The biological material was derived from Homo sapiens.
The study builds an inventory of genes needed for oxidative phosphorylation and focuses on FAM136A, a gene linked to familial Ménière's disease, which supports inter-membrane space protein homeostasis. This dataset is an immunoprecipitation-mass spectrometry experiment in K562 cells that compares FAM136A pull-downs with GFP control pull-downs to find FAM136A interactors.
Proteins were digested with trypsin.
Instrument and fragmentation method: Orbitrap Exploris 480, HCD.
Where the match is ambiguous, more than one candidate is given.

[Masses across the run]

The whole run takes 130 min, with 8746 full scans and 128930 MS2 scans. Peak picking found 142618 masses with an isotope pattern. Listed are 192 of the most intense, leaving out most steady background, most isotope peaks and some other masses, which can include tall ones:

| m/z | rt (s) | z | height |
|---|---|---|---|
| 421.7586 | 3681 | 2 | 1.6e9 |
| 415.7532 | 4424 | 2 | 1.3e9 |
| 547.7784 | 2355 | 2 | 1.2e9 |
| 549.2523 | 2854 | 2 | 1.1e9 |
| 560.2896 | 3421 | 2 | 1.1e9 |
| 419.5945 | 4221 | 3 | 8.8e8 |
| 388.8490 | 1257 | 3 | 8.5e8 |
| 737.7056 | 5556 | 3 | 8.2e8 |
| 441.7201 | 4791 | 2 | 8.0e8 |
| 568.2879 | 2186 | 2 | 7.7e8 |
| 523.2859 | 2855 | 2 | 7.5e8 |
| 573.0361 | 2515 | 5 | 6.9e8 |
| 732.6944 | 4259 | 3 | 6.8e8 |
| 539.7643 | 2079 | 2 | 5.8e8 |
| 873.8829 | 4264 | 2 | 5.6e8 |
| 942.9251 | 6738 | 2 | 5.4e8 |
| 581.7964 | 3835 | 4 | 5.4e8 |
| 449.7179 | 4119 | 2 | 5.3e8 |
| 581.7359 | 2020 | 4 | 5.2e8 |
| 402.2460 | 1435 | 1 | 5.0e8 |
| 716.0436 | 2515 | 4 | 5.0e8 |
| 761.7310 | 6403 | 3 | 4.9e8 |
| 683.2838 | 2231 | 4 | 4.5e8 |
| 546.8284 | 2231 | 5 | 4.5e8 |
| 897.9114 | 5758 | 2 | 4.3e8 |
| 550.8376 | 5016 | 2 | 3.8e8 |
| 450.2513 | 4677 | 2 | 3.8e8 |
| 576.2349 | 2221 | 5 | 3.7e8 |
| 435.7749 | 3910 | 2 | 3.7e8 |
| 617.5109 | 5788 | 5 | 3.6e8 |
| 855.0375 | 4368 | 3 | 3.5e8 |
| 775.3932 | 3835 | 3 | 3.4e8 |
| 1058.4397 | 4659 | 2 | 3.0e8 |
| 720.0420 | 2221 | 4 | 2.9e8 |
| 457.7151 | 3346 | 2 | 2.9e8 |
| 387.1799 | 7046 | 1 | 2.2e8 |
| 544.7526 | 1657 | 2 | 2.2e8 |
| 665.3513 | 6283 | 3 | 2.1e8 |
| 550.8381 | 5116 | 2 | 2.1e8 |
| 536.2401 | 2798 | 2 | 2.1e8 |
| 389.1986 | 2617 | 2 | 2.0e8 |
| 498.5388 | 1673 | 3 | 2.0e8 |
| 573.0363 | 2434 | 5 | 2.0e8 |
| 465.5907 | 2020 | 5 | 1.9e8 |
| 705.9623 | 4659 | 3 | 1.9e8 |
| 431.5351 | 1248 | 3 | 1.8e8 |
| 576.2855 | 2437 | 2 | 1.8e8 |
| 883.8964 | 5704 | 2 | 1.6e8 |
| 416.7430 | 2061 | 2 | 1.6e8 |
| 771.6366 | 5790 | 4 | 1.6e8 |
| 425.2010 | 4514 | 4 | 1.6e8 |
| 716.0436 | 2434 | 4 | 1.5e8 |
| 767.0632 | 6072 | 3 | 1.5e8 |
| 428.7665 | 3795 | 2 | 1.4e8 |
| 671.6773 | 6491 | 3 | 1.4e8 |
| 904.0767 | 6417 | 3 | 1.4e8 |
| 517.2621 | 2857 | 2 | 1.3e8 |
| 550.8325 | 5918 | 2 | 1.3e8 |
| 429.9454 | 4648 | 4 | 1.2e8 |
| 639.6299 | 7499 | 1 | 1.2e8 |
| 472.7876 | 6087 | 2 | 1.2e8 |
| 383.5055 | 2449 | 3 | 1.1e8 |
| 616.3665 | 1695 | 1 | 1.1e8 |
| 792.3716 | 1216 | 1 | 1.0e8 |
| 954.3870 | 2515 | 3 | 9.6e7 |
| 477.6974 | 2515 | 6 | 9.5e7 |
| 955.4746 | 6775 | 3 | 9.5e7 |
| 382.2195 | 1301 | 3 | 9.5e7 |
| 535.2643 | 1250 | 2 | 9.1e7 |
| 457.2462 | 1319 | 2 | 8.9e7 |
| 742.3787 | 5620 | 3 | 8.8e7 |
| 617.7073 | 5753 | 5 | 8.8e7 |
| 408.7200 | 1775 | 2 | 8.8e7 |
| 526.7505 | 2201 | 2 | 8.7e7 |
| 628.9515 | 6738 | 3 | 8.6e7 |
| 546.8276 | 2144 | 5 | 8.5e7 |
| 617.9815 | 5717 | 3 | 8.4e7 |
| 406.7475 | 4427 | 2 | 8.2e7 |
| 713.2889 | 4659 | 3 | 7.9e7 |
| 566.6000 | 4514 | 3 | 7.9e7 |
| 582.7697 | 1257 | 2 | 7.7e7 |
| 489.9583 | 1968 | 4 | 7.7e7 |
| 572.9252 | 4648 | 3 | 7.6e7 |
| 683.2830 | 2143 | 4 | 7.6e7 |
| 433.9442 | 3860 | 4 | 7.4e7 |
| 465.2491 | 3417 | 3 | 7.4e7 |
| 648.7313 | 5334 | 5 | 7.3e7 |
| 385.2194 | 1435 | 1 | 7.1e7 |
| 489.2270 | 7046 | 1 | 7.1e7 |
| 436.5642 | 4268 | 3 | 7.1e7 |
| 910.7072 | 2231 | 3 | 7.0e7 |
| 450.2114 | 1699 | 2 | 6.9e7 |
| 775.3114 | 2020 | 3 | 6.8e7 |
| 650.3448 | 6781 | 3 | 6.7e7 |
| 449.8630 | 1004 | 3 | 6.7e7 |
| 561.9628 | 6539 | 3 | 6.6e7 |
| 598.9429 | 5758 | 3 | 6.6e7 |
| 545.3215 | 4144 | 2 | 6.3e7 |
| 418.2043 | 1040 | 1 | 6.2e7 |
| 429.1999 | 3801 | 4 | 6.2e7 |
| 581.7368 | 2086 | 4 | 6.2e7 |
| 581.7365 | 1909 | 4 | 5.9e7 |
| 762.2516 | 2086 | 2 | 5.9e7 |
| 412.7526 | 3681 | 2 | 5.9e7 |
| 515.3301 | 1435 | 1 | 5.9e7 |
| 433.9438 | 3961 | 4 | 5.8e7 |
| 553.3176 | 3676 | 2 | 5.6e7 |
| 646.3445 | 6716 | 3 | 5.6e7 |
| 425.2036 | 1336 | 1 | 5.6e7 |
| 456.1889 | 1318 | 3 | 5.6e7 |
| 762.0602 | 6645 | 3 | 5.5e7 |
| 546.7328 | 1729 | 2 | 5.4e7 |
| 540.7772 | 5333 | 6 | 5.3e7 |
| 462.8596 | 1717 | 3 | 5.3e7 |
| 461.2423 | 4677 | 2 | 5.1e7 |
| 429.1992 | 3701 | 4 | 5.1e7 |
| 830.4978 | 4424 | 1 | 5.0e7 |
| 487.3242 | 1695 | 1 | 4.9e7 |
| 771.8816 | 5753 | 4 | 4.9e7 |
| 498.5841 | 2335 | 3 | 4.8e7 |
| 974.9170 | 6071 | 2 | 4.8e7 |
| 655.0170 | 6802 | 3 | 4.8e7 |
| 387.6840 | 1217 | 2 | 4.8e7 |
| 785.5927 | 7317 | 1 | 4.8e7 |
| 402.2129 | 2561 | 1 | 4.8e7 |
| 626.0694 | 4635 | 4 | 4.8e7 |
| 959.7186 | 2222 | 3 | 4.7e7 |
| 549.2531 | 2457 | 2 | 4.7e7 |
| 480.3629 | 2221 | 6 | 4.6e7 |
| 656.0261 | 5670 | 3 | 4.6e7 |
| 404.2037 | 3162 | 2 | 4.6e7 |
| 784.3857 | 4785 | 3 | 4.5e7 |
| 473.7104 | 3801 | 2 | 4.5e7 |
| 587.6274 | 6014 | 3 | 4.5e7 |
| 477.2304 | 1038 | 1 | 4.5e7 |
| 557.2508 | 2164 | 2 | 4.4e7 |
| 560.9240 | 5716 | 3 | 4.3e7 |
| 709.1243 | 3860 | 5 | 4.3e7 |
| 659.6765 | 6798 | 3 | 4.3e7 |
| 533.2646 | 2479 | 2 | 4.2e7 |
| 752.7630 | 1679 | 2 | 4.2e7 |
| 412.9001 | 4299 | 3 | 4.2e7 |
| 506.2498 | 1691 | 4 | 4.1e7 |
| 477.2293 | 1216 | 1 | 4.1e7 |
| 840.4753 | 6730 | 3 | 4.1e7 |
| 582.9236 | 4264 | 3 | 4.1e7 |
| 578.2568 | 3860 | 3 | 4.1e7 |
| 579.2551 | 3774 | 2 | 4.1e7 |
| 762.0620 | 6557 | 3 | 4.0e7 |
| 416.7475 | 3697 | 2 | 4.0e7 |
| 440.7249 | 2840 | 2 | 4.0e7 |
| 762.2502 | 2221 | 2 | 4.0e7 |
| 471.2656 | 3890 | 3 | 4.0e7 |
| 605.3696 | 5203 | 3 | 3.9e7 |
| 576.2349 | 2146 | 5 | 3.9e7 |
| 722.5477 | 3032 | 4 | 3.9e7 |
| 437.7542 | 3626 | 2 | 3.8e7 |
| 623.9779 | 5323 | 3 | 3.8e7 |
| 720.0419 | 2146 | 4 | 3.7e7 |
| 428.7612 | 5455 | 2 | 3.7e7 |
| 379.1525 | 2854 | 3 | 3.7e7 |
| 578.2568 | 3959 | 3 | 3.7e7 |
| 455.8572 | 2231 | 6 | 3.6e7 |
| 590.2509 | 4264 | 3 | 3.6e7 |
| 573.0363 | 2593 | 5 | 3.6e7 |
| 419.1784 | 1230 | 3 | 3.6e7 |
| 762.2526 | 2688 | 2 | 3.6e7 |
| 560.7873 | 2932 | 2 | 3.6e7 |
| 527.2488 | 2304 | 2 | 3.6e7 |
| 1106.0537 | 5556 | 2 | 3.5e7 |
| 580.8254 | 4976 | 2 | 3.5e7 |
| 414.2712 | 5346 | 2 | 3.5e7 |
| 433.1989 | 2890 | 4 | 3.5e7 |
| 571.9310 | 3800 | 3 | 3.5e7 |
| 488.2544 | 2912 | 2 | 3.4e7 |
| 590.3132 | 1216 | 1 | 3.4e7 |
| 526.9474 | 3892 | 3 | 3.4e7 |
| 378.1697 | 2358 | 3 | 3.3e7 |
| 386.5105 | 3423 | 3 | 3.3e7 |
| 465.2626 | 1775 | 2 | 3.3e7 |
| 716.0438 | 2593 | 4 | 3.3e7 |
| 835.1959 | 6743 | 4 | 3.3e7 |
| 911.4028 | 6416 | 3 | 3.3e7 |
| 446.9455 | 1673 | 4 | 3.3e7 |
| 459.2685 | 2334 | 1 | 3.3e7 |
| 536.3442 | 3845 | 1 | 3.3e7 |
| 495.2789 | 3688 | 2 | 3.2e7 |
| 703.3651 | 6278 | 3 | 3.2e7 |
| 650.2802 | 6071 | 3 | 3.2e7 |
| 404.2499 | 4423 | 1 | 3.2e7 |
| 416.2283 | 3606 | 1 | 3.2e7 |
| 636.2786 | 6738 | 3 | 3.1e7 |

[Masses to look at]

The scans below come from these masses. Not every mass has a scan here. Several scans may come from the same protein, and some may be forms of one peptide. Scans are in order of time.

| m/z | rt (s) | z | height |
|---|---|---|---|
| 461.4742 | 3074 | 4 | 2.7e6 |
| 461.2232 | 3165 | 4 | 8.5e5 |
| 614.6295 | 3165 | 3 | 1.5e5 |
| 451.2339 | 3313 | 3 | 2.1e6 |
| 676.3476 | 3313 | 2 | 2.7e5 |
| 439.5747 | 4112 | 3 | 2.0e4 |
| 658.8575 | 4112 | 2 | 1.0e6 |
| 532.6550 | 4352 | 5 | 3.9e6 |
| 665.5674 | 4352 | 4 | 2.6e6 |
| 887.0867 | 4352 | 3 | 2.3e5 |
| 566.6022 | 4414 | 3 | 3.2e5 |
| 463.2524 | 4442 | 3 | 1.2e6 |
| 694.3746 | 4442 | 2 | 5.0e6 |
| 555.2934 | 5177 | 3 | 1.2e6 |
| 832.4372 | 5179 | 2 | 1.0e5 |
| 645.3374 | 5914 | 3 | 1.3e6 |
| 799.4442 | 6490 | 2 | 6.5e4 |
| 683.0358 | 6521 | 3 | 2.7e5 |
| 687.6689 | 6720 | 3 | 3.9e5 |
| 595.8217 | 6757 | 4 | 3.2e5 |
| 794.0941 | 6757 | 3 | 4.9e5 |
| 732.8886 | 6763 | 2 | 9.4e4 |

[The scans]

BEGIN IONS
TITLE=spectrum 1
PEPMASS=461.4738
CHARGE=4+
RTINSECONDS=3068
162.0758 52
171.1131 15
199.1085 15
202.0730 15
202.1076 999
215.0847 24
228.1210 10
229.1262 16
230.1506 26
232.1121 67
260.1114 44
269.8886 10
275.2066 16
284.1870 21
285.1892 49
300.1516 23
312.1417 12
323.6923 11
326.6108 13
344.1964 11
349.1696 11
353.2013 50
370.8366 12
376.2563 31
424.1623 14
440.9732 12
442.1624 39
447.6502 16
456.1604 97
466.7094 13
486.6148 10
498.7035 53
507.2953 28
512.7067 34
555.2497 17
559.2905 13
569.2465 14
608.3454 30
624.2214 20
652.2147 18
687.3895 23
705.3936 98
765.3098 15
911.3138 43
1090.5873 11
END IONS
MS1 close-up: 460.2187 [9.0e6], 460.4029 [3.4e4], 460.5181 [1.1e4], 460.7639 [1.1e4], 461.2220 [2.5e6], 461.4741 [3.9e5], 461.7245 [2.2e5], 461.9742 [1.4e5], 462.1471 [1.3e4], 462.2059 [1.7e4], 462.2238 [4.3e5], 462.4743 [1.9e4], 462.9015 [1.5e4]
Top candidate: C[Carbamidomethyl]VDDHM[Oxidation]HLIPTMTKK as its M+1 isotope
Posterior probability: 0.98
From: Protein FAM136A (FAM136A, Q96C01)
Identified fragments:
y2 275.2066
y3 376.2563
y4 507.2953
y5 608.3454
y6 705.3936
y6 2+ 353.2013
b2 260.1114
b7 911.3138
b7 2+ 456.1604
b8 2+ 512.7067
b9 2+ 569.2465
y6-H2O 687.3895
y6-H2O 2+ 344.1964
a2 232.1121
int PTMTK 559.2905

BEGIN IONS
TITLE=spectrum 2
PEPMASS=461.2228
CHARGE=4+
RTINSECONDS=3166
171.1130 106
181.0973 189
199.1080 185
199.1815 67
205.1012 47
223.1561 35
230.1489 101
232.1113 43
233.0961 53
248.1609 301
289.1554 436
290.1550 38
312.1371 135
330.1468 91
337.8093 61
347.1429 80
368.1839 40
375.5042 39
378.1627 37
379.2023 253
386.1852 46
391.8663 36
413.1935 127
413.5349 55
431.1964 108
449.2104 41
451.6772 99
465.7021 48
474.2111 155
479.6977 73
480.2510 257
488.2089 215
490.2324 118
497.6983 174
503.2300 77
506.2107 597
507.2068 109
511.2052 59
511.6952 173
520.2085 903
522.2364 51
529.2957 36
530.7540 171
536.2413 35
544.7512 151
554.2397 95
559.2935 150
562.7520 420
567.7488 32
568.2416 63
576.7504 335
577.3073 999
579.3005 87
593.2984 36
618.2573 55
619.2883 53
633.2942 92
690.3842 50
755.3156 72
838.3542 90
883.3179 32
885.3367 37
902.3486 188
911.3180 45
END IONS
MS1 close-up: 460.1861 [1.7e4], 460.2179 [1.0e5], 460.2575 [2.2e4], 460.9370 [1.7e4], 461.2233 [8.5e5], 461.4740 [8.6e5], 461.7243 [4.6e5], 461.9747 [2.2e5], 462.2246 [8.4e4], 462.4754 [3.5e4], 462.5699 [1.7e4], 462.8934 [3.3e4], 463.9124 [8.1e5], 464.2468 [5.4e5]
Top candidate: KC[Carbamidomethyl]VDDHM[Oxidation]HLIPTMTK
Posterior probability: 0.99
From: Protein FAM136A (FAM136A, Q96C01)
Identified fragments:
y2 248.1609
y3 379.2023
y4 480.2510
y5 577.3073
y5 2+ 289.1554
y6 690.3842
b4 503.2300
b5 618.2573
b6 755.3156
b6 2+ 378.1627
b7 902.3486
b7 2+ 451.6772
b8 2+ 520.2085
b8 3+ 347.1429
b9 2+ 576.7504
b10 2+ 633.2942
y2-H2O 230.1489
y3-H2O 2+ 181.0973
y5-H2O 559.2935
b7-CH4SO 838.3542
b7-NH3 885.3367
b8-H2O 2+ 511.2052
b8-NH3 2+ 511.6952
b9-H2O 2+ 567.7488
b9-NH3 2+ 568.2416
int PT-CO 171.1130
int PT 199.1080
int TM-CO 205.1012
int TM 233.0961
int PTM-H2O 312.1371
int PTM 330.1468
int PTMT 431.1964

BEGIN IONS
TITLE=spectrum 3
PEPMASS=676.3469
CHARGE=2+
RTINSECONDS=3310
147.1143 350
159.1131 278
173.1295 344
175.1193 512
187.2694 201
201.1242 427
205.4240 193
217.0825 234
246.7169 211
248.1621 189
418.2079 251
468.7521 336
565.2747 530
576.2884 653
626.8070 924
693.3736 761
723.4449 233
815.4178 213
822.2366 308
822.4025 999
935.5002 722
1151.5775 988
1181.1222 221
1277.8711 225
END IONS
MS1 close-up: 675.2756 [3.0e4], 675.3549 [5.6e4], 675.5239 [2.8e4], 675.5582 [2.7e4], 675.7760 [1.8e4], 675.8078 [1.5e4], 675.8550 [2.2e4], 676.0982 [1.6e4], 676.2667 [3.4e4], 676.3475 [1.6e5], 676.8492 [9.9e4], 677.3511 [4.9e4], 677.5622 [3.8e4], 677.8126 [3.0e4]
Top candidate: VTSELEKFQDR
Posterior probability: 0.99
From: Protein FAM136A (FAM136A, Q96C01)
Identified fragments:
y1 175.1193
y3 418.2079
y4 565.2747
y5 693.3736
y6 822.4025
y7 935.5002
y9 1151.5775
y9 2+ 576.2884
y10 2+ 626.8070
b2 201.1242
a2 173.1295
int SE 217.0825

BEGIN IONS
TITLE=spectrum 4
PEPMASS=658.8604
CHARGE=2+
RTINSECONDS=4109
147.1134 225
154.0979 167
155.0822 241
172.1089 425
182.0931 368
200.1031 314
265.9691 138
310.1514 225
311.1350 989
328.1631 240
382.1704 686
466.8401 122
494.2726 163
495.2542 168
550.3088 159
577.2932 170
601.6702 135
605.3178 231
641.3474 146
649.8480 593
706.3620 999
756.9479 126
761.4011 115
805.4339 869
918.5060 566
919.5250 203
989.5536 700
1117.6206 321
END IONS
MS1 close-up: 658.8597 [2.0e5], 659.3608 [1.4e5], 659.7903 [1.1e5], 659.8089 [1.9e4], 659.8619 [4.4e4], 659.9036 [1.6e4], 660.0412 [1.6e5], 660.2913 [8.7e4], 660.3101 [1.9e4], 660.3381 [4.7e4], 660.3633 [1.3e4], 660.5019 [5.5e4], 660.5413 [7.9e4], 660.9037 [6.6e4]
Top candidate: QAQALVTSELEK
Posterior probability: 0.99
From: Protein FAM136A (FAM136A, Q96C01)
Identified fragments:
y1 147.1134
y5 605.3178
y6 706.3620
y7 805.4339
y8 918.5060
y9 989.5536
y10 1117.6206
b2 200.1031
b3 328.1631
y10-H2O 2+ 550.3088
b2-H2O 182.0931
b3-H2O 310.1514
b3-NH3 311.1350
b4-NH3 382.1704
b5-H2O 494.2726
b5-NH3 495.2542
a2 172.1089
precursor-H2O 2+ 649.8480

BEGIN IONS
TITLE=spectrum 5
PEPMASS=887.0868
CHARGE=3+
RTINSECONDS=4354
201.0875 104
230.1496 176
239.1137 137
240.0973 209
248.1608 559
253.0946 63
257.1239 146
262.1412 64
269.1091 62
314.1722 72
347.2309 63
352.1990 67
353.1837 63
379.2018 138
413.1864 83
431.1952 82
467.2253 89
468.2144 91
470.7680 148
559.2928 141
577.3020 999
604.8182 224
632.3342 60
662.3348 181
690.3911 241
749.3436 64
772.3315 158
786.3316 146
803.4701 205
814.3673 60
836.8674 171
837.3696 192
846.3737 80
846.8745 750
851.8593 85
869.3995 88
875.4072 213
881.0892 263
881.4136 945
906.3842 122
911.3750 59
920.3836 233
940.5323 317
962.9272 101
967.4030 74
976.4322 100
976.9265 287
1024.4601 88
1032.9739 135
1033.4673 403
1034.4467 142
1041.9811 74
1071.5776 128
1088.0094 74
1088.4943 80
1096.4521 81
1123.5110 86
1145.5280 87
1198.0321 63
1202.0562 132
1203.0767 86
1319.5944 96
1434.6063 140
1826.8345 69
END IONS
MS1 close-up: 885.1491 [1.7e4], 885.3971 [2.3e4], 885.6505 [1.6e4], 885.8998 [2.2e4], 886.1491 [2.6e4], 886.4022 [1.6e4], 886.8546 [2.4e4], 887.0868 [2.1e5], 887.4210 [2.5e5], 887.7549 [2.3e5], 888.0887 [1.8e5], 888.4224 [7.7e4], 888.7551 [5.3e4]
Relative to scan 2, the neutral mass is about 817.38 Da heavier. Shared peaks include that scan's y2, y3, y5 and y6. Moved by the same mass, divided by the ion's charge: scan 2's b10 2+ to 1041.9811 (b18 2+ here).
Top candidate: QQLDSCVTKCVDDHM[Oxidation]HLIPTMTK
Posterior probability: 0.80
Runners-up: QQLDSCVTKCVDDH[Oxidation]MHLIPTMTK [0.10]
Localization is not certain.
From: Protein FAM136A (FAM136A, Q96C01)
Identified fragments, taking the likeliest candidate:
y2 248.1608
y3 379.2018
y5 577.3020
y6 690.3911
y7 803.4701
y8 940.5323
y8 2+ 470.7680
y19 2+ 1088.0094
y20 2+ 1145.5280
y21 2+ 1202.0562
b2 257.1239
b18 2+ 1041.9811
y2-H2O 230.1496
y5-H2O 559.2928
b2-H2O 239.1137
b2-NH3 240.0973
b3-H2O 352.1990
b3-NH3 353.1837
b4-H2O 467.2253
b4-NH3 468.2144
b10-H2O 1088.4943
b15-NH3 2+ 851.8593
b16-NH3 2+ 920.3836
b17-H2O 2+ 976.4322
b17-NH3 2+ 976.9265
b18-H2O 2+ 1032.9739
b18-NH3 2+ 1033.4673
b21-NH3 2+ 1198.0321
precursor-H2O 3+ 881.0892
precursor-NH3 3+ 881.4136
int DH 253.0946
int PTMT 431.1952

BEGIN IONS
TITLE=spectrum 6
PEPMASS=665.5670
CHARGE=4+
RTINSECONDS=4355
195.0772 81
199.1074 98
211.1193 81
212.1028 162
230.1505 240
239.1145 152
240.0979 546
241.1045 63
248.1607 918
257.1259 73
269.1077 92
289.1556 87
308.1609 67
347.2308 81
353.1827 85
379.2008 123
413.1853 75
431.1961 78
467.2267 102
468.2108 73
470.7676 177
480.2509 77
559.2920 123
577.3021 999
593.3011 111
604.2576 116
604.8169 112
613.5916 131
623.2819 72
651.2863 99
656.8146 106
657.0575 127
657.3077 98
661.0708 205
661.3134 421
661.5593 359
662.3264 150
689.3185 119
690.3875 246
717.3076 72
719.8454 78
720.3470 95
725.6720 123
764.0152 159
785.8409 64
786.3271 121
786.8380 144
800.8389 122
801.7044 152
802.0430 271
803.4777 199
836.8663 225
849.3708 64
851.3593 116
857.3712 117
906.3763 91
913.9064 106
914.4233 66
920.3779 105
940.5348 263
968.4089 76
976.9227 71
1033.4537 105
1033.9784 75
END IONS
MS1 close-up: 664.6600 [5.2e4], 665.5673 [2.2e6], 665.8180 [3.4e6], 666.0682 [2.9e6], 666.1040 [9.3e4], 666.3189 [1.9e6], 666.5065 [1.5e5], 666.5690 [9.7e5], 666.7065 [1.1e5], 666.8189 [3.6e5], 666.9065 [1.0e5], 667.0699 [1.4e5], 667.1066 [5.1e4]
Relative to scan 2, the neutral mass is about 817.38 Da heavier. Shared peaks include scan 2's y2, y3, y4, y5, y5 2+ and y6. Moved by the same mass, divided by the ion's charge: scan 2's b6 2+ to 786.8380 (b14 2+ here).
Top candidate: QQLDSCVTKCVDDHM[Oxidation]HLIPTMTK
Posterior probability: 0.98
From: Protein FAM136A (FAM136A, Q96C01)
Identified fragments:
y2 248.1607
y3 379.2008
y4 480.2509
y5 577.3021
y5 2+ 289.1556
y6 690.3875
y7 803.4777
y8 940.5348
y8 2+ 470.7676
y17 3+ 662.3264
y19 3+ 725.6720
y20 3+ 764.0152
y21 3+ 801.7044
b2 257.1259
b14 2+ 786.8380
y2-H2O 230.1505
y5-H2O 559.2920
b2-H2O 239.1145
b2-NH3 240.0979
b3-NH3 353.1827
b4-H2O 467.2267
b4-NH3 468.2108
b8-H2O 857.3712
b15-H2O 2+ 851.3593
b16-NH3 2+ 920.3779
b17-NH3 2+ 976.9227
b18-NH3 2+ 1033.4537
precursor-H2O 4+ 661.0708
precursor-NH3 4+ 661.3134
int PT 199.1074
int PTMT 431.1961
precursor-NH3 4+ isotope 661.5593
y21 3+ isotope 802.0430

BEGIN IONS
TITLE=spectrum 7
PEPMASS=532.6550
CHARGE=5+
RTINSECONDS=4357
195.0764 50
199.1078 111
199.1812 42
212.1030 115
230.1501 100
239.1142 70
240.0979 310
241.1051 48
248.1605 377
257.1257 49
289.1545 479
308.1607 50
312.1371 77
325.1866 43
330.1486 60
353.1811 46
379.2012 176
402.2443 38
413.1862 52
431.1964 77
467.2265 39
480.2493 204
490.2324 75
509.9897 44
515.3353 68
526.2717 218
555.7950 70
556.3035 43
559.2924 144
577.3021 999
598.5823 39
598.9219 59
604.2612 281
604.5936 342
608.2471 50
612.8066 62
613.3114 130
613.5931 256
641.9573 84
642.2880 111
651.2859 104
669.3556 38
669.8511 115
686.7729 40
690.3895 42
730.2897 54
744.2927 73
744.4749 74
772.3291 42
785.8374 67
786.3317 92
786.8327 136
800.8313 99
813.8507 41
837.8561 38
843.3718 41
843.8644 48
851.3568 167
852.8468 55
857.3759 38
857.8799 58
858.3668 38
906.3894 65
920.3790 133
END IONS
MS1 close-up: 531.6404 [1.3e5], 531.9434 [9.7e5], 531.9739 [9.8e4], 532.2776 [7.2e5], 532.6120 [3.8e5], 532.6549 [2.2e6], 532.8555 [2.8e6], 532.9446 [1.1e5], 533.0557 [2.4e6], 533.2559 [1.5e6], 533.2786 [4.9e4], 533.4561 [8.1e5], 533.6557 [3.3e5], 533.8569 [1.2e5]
The same neutral mass as scan 6, in a different charge state and at about the same time. Shared peaks include scan 6's b2, b14 2+, y2, y3, y4, y5, y5 2+ and y6.
Top candidate: QQLDSCVTKCVDDHM[Oxidation]HLIPTMTK
Posterior probability: 0.90
From: Protein FAM136A (FAM136A, Q96C01)
Identified fragments:
y2 248.1605
y3 379.2012
y4 480.2493
y5 577.3021
y5 2+ 289.1545
y6 690.3895
y7 2+ 402.2443
y10 2+ 612.8066
b2 257.1257
b14 2+ 786.8327
y2-H2O 230.1501
y5-H2O 559.2924
b2-H2O 239.1142
b2-NH3 240.0979
b3-NH3 353.1811
b4-H2O 467.2265
b8-H2O 857.3759
b8-NH3 858.3668
b15-H2O 2+ 851.3568
b16-NH3 2+ 920.3790
int PT 199.1078
int PTM-H2O 312.1371
int PTM 330.1486
int PTMT 431.1964

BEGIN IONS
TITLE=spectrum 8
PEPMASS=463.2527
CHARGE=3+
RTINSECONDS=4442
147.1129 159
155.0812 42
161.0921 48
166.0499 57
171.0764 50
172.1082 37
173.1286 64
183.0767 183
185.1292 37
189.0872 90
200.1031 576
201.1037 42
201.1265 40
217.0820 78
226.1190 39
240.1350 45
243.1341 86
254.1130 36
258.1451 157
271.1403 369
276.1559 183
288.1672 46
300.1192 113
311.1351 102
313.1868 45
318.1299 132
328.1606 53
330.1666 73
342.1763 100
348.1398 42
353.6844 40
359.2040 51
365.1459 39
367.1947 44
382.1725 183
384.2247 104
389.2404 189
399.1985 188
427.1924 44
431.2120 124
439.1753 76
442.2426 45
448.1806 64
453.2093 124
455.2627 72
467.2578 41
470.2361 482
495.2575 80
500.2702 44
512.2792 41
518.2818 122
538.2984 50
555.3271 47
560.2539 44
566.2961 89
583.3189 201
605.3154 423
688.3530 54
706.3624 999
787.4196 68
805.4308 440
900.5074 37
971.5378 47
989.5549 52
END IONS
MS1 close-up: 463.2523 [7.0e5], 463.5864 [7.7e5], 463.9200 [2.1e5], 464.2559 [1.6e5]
Against scan 4, the neutral mass is about 71.03 Da heavier. Shared peaks include scan 4's y1, y5, y6, y7 and y9. Moved by the same mass: scan 4's b2 to 271.1403 (b3 here), b3 to 399.1985 (b4 here).
Top candidate: AQAQALVTSELEK
Posterior probability: 0.99
From: Protein FAM136A (FAM136A, Q96C01)
Identified fragments:
y1 147.1129
y2 276.1559
y3 389.2404
y4 518.2818
y5 605.3154
y6 706.3624
y6 2+ 353.6844
y7 805.4308
y9 989.5549
b2 200.1031
b3 271.1403
b4 399.1985
b5 470.2361
b6 583.3189
y2-H2O 258.1451
y4-H2O 500.2702
y6-H2O 688.3530
y7-H2O 787.4196
y8-H2O 900.5074
y9-H2O 971.5378
b2-NH3 183.0767
b3-NH3 254.1130
b4-NH3 382.1725
b5-NH3 453.2093
b6-NH3 566.2961
a2 172.1082
a5 442.2426
a6 555.3271
int TS-CO 161.0921
int TS-H2O 171.0764
int AL 185.1292
int TS 189.0872
int SE 217.0820
int EL 243.1341
int TSE-H2O 300.1192
int QAL 313.1868
int TSE 318.1299
int QAQ 328.1606
int SEL 330.1666
int AQAL 384.2247
int TSEL 431.2120

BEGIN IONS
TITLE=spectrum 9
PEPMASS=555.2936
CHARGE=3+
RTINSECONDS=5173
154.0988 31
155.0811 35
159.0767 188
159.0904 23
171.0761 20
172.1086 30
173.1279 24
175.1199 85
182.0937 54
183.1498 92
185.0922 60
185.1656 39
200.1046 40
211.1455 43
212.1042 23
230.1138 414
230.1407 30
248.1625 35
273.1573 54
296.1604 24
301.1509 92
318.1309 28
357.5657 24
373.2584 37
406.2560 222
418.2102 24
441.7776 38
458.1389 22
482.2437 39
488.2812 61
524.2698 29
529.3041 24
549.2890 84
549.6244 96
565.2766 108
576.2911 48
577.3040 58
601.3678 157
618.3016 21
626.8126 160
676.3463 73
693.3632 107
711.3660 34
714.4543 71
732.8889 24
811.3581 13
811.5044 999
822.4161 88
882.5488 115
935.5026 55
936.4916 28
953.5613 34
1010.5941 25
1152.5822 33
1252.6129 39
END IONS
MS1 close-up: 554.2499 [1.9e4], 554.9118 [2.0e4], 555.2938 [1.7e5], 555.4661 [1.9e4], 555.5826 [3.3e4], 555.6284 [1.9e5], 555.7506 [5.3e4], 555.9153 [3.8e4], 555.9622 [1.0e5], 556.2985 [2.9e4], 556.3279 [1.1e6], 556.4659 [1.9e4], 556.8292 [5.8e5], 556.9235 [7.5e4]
Compared with scan 3, the neutral mass is about 312.18 Da heavier. Shared peaks include scan 3's y1, y3, y4, y5, y6, y7, y9 2+ and y10 2+.
Top candidate: QALVTSELEKFQDR
Posterior probability: 0.99
From: Protein FAM136A (FAM136A, Q96C01)
Identified fragments:
y1 175.1199
y3 418.2102
y4 565.2766
y5 693.3632
y6 822.4161
y7 935.5026
y9 2+ 576.2911
y10 1252.6129
y10 2+ 626.8126
y11 2+ 676.3463
y12 2+ 732.8889
b2 200.1046
y8-NH3 2+ 524.2698
y10-NH3 2+ 618.3016
b2-H2O 182.0937
b3-NH3 296.1604
b7-H2O 711.3660
a2 172.1086
precursor-H2O 3+ 549.2890
precursor-NH3 3+ 549.6244
int TSE 318.1309

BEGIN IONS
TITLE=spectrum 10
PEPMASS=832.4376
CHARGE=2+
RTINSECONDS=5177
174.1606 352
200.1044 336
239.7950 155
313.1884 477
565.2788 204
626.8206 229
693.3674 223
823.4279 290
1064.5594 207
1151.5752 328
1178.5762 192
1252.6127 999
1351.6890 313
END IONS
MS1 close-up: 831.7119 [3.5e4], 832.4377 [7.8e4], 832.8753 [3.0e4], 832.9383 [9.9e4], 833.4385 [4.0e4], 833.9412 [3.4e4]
Same neutral mass as scan 9, in a different charge state and at about the same time. The peaks in common include scan 9's b2, y4, y5, y10 and y10 2+.
Top candidate: QALVTSELEKFQDR
Posterior probability: 0.90
From: Protein FAM136A (FAM136A, Q96C01)
Identified fragments:
y4 565.2788
y5 693.3674
y9 1151.5752
y10 1252.6127
y10 2+ 626.8206
y11 1351.6890
b2 200.1044
b3 313.1884
precursor-H2O 2+ 823.4279

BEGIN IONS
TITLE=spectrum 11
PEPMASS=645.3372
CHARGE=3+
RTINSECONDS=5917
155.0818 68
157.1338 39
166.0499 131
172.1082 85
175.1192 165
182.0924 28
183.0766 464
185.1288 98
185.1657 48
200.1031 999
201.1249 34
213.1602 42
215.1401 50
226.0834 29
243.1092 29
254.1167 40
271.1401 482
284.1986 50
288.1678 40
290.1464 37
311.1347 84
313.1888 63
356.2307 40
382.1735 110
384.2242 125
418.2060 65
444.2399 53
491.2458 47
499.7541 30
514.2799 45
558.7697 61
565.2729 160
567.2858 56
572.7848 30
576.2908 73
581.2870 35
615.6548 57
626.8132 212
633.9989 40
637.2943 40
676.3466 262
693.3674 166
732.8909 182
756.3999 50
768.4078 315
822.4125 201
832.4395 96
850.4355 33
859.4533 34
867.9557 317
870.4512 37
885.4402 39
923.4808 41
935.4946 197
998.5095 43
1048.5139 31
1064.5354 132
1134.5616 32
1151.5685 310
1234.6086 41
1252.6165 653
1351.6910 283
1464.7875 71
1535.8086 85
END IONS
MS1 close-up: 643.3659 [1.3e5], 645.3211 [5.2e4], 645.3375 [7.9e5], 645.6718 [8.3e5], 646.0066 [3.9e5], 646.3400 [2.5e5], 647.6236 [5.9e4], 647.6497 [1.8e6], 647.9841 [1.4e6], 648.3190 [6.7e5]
Against scan 10, the neutral mass is about 270.13 Da heavier. The peaks in common include scan 10's y4, y5, y9, y10, y10 2+ and y11.
Top candidate: AQAQALVTSELEKFQDR
Posterior probability: 0.99
From: Protein FAM136A (FAM136A, Q96C01)
Identified fragments:
y1 175.1192
y2 290.1464
y3 418.2060
y4 565.2729
y5 693.3674
y6 822.4125
y7 935.4946
y8 1064.5354
y9 1151.5685
y9 2+ 576.2908
y10 1252.6165
y10 2+ 626.8132
y11 1351.6910
y11 2+ 676.3466
y12 2+ 732.8909
y13 1535.8086
y13 2+ 768.4078
y14 2+ 832.4395
y15 2+ 867.9557
b2 200.1031
b3 271.1401
y9-H2O 2+ 567.2858
y10-H2O 1234.6086
b2-H2O 182.0924
b2-NH3 183.0766
b3-NH3 254.1167
b4-NH3 382.1735
a2 172.1082
int AL-CO 157.1338
int AL 185.1288
int LV-CO 185.1657
int VT 201.1249
int LV 213.1602
int ALV 284.1986
int QAL 313.1888
int AQAL 384.2242

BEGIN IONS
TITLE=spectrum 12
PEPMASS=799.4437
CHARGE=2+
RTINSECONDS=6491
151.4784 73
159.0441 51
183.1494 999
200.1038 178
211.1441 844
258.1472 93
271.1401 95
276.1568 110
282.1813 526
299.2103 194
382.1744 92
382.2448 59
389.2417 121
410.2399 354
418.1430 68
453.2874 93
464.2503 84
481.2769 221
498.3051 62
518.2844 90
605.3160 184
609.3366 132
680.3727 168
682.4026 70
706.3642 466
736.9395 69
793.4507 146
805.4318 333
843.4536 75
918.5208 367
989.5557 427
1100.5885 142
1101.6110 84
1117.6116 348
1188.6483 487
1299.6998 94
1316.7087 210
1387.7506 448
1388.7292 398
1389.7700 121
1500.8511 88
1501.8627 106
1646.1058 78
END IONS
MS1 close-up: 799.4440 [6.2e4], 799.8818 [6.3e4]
Relative to scan 8, this peptide measures about 210.14 Da heavier. Recurring here: scan 8's y2, y3, y4, y5, y6, y7 and y9. Shifted by that mass: that scan's b2 to 410.2399 (b4 here), b3 to 481.2769 (b5 here), b4 to 609.3366 (b6 here), b5 to 680.3727 (b7 here), b6 to 793.4507 (b8 here).
Top candidate: PLAQAQALVTSELEK
Posterior probability: 0.99
From: Protein FAM136A (FAM136A, Q96C01)
Identified fragments:
y2 276.1568
y3 389.2417
y4 518.2844
y5 605.3160
y6 706.3642
y7 805.4318
y8 918.5208
y9 989.5557
y10 1117.6116
y11 1188.6483
y12 1316.7087
y13 1387.7506
b2 211.1441
b3 282.1813
b4 410.2399
b5 481.2769
b6 609.3366
b7 680.3727
b8 793.4507
y2-H2O 258.1472
y10-NH3 1100.5885
b5-NH3 464.2503
a2 183.1494
a4 382.2448
int AQ 200.1038
int AQA 271.1401

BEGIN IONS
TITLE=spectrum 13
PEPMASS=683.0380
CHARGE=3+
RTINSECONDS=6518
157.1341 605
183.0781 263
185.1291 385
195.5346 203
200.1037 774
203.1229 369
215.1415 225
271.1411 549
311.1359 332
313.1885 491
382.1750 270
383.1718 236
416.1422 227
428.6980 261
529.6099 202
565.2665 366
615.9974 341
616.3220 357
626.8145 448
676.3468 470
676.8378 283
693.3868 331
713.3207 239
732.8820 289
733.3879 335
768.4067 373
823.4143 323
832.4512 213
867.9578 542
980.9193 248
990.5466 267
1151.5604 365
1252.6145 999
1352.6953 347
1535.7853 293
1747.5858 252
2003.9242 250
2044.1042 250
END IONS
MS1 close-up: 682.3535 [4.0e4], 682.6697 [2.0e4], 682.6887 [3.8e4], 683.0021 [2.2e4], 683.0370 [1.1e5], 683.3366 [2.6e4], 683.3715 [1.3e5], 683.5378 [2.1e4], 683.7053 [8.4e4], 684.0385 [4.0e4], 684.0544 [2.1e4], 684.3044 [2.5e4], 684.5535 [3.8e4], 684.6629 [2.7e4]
Relative to scan 11, the neutral mass is about 113.10 Da heavier. Recurring here: scan 11's y10, y10 2+, y11 2+, y12 2+, y13, y13 2+, y14 2+ and y15 2+.
Top candidate: LAQAQALVTSELEKFQDR
Posterior probability: 0.90
From: Protein FAM136A (FAM136A, Q96C01)
Identified fragments:
y4 565.2665
y9 1151.5604
y10 1252.6145
y10 2+ 626.8145
y11 2+ 676.3468
y12 2+ 732.8820
y13 1535.7853
y13 2+ 768.4067
y14 2+ 832.4512
y15 2+ 867.9578
b2 185.1291
b3 313.1885
b14-NH3 2+ 733.3879
a2 157.1341
int AQ 200.1037
int AQA 271.1411

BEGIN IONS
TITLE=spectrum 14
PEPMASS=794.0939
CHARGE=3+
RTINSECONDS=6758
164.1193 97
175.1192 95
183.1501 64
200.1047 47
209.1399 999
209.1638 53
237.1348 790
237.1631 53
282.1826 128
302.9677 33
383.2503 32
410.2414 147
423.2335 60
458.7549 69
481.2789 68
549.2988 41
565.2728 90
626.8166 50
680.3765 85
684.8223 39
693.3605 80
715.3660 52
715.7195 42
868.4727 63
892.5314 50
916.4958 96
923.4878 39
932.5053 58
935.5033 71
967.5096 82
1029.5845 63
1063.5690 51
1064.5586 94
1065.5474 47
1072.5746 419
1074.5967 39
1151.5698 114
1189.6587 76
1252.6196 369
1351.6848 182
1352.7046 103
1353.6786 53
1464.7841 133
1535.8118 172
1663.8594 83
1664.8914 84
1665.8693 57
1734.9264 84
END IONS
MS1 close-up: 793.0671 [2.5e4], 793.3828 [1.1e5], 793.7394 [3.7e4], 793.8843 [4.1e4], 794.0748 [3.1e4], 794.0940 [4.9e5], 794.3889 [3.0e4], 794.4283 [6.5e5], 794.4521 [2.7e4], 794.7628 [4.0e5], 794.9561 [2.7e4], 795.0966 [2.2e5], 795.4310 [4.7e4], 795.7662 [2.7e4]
Relative to scan 13, the neutral mass is about 333.17 Da heavier. Shared peaks include scan 13's y4, y9, y10, y10 2+ and y13.
Top candidate: HVPLAQAQALVTSELEKFQDR
Posterior probability: 0.99
From: Protein FAM136A (FAM136A, Q96C01)
Identified fragments:
y1 175.1192
y4 565.2728
y5 693.3605
y7 935.5033
y9 1151.5698
y10 1252.6196
y10 2+ 626.8166
y11 1351.6848
y12 1464.7841
y13 1535.8118
y14 1663.8594
y15 1734.9264
y17 2+ 967.5096
y19 2+ 1072.5746
b2 237.1348
b8 2+ 423.2335
b9 916.4958
b9 2+ 458.7549
b10 1029.5845
y19-H2O 2+ 1063.5690
a2 209.1399
int AQ 200.1047
int PLA 282.1826
int PLAQ 410.2414
int PLAQA 481.2789

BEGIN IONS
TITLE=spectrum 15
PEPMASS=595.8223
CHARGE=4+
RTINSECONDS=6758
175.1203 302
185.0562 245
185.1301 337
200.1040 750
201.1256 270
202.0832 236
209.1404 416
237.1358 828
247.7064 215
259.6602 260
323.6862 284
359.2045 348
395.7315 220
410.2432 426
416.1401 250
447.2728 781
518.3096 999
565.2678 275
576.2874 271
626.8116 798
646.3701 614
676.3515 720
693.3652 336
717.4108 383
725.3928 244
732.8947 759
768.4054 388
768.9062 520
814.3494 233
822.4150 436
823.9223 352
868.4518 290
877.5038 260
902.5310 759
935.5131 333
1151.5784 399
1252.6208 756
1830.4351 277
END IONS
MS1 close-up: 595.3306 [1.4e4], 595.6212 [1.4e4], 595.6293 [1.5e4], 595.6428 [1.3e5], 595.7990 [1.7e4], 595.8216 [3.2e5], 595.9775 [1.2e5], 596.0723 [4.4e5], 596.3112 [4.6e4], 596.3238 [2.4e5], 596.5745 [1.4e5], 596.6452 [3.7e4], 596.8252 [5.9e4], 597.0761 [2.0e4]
Same neutral mass as scan 14, at another charge and at about the same time. The peaks in common include scan 14's b2, y1, y4, y5, y7, y9, y10 and y10 2+.
Top candidate: HVPLAQAQALVTSELEKFQDR
Posterior probability: 0.99
From: Protein FAM136A (FAM136A, Q96C01)
Identified fragments:
y1 175.1203
y4 565.2678
y5 693.3652
y6 822.4150
y7 935.5131
y9 1151.5784
y9 2+ 576.2874
y10 1252.6208
y10 2+ 626.8116
y11 2+ 676.3515
y12 2+ 732.8947
y13 2+ 768.4054
b2 237.1358
b4 447.2728
b5 518.3096
b5 2+ 259.6602
b6 646.3701
b6 2+ 323.6862
b7 717.4108
b7 2+ 359.2045
y14-NH3 2+ 823.9223
a2 209.1404
int LA 185.1301
int AQ 200.1040
int VT 201.1256
int PLAQ 410.2432
y13 2+ isotope 768.9062

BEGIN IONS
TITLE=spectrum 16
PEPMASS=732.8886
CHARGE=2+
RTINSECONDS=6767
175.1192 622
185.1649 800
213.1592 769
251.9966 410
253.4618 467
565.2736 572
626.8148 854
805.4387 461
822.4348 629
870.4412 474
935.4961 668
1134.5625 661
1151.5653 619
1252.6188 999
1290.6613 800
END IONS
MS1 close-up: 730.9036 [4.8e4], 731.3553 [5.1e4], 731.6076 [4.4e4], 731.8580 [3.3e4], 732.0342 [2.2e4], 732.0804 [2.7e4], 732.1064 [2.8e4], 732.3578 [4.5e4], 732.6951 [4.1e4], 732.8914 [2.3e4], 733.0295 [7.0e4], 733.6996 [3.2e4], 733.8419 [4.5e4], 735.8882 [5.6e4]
Relative to scan 3, this peptide measures about 113.08 Da heavier. Shared peaks include that scan's y1, y4, y7, y9 and y10 2+.
Top candidate: LVTSELEKFQDR
Posterior probability: 0.90
From: Protein FAM136A (FAM136A, Q96C01)
Identified fragments:
y1 175.1192
y4 565.2736
y7 935.4961
y9 1151.5653
y10 1252.6188
y10 2+ 626.8148
b2 213.1592
b11 1290.6613
a2 185.1649

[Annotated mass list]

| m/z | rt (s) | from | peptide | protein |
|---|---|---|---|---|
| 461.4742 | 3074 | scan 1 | C[Carbamidomethyl]VDDHM[Oxidation]HLIPTMTKK as its M+1 isotope | FAM136A |
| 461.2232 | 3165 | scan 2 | KC[Carbamidomethyl]VDDHM[Oxidation]HLIPTMTK | FAM136A |
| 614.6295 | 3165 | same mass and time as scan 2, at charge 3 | KC[Carbamidomethyl]VDDHM[Oxidation]HLIPTMTK | FAM136A |
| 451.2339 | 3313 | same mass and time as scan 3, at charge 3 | VTSELEKFQDR | FAM136A |
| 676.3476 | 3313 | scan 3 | VTSELEKFQDR | FAM136A |
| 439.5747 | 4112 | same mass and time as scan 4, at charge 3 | QAQALVTSELEK | FAM136A |
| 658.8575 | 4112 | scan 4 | QAQALVTSELEK | FAM136A |
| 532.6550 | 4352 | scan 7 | QQLDSCVTKCVDDHM[Oxidation]HLIPTMTK | FAM136A |
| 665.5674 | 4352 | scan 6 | QQLDSCVTKCVDDHM[Oxidation]HLIPTMTK | FAM136A |
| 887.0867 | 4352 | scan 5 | QQLDSCVTKCVDDHM[Oxidation]HLIPTMTK (site uncertain) | FAM136A |
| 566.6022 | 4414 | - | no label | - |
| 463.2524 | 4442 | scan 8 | AQAQALVTSELEK | FAM136A |
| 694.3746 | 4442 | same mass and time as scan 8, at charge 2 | AQAQALVTSELEK | FAM136A |
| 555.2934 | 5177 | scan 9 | QALVTSELEKFQDR | FAM136A |
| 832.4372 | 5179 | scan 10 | QALVTSELEKFQDR | FAM136A |
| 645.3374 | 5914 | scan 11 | AQAQALVTSELEKFQDR | FAM136A |
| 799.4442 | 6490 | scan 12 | PLAQAQALVTSELEK | FAM136A |
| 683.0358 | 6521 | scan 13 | LAQAQALVTSELEKFQDR | FAM136A |
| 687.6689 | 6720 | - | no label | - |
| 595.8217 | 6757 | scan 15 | HVPLAQAQALVTSELEKFQDR | FAM136A |
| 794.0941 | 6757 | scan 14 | HVPLAQAQALVTSELEKFQDR | FAM136A |
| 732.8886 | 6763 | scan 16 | LVTSELEKFQDR | FAM136A |

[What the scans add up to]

- Scans 1, 2, 3, 4, 5, 6, 7, 8, 9, 10, 11, 12, 13, 14, 15 and 16: 12 peptides of Protein FAM136A (FAM136A, Q96C01). These scans cover residues 58-78 and 105-128 of its 138 residues.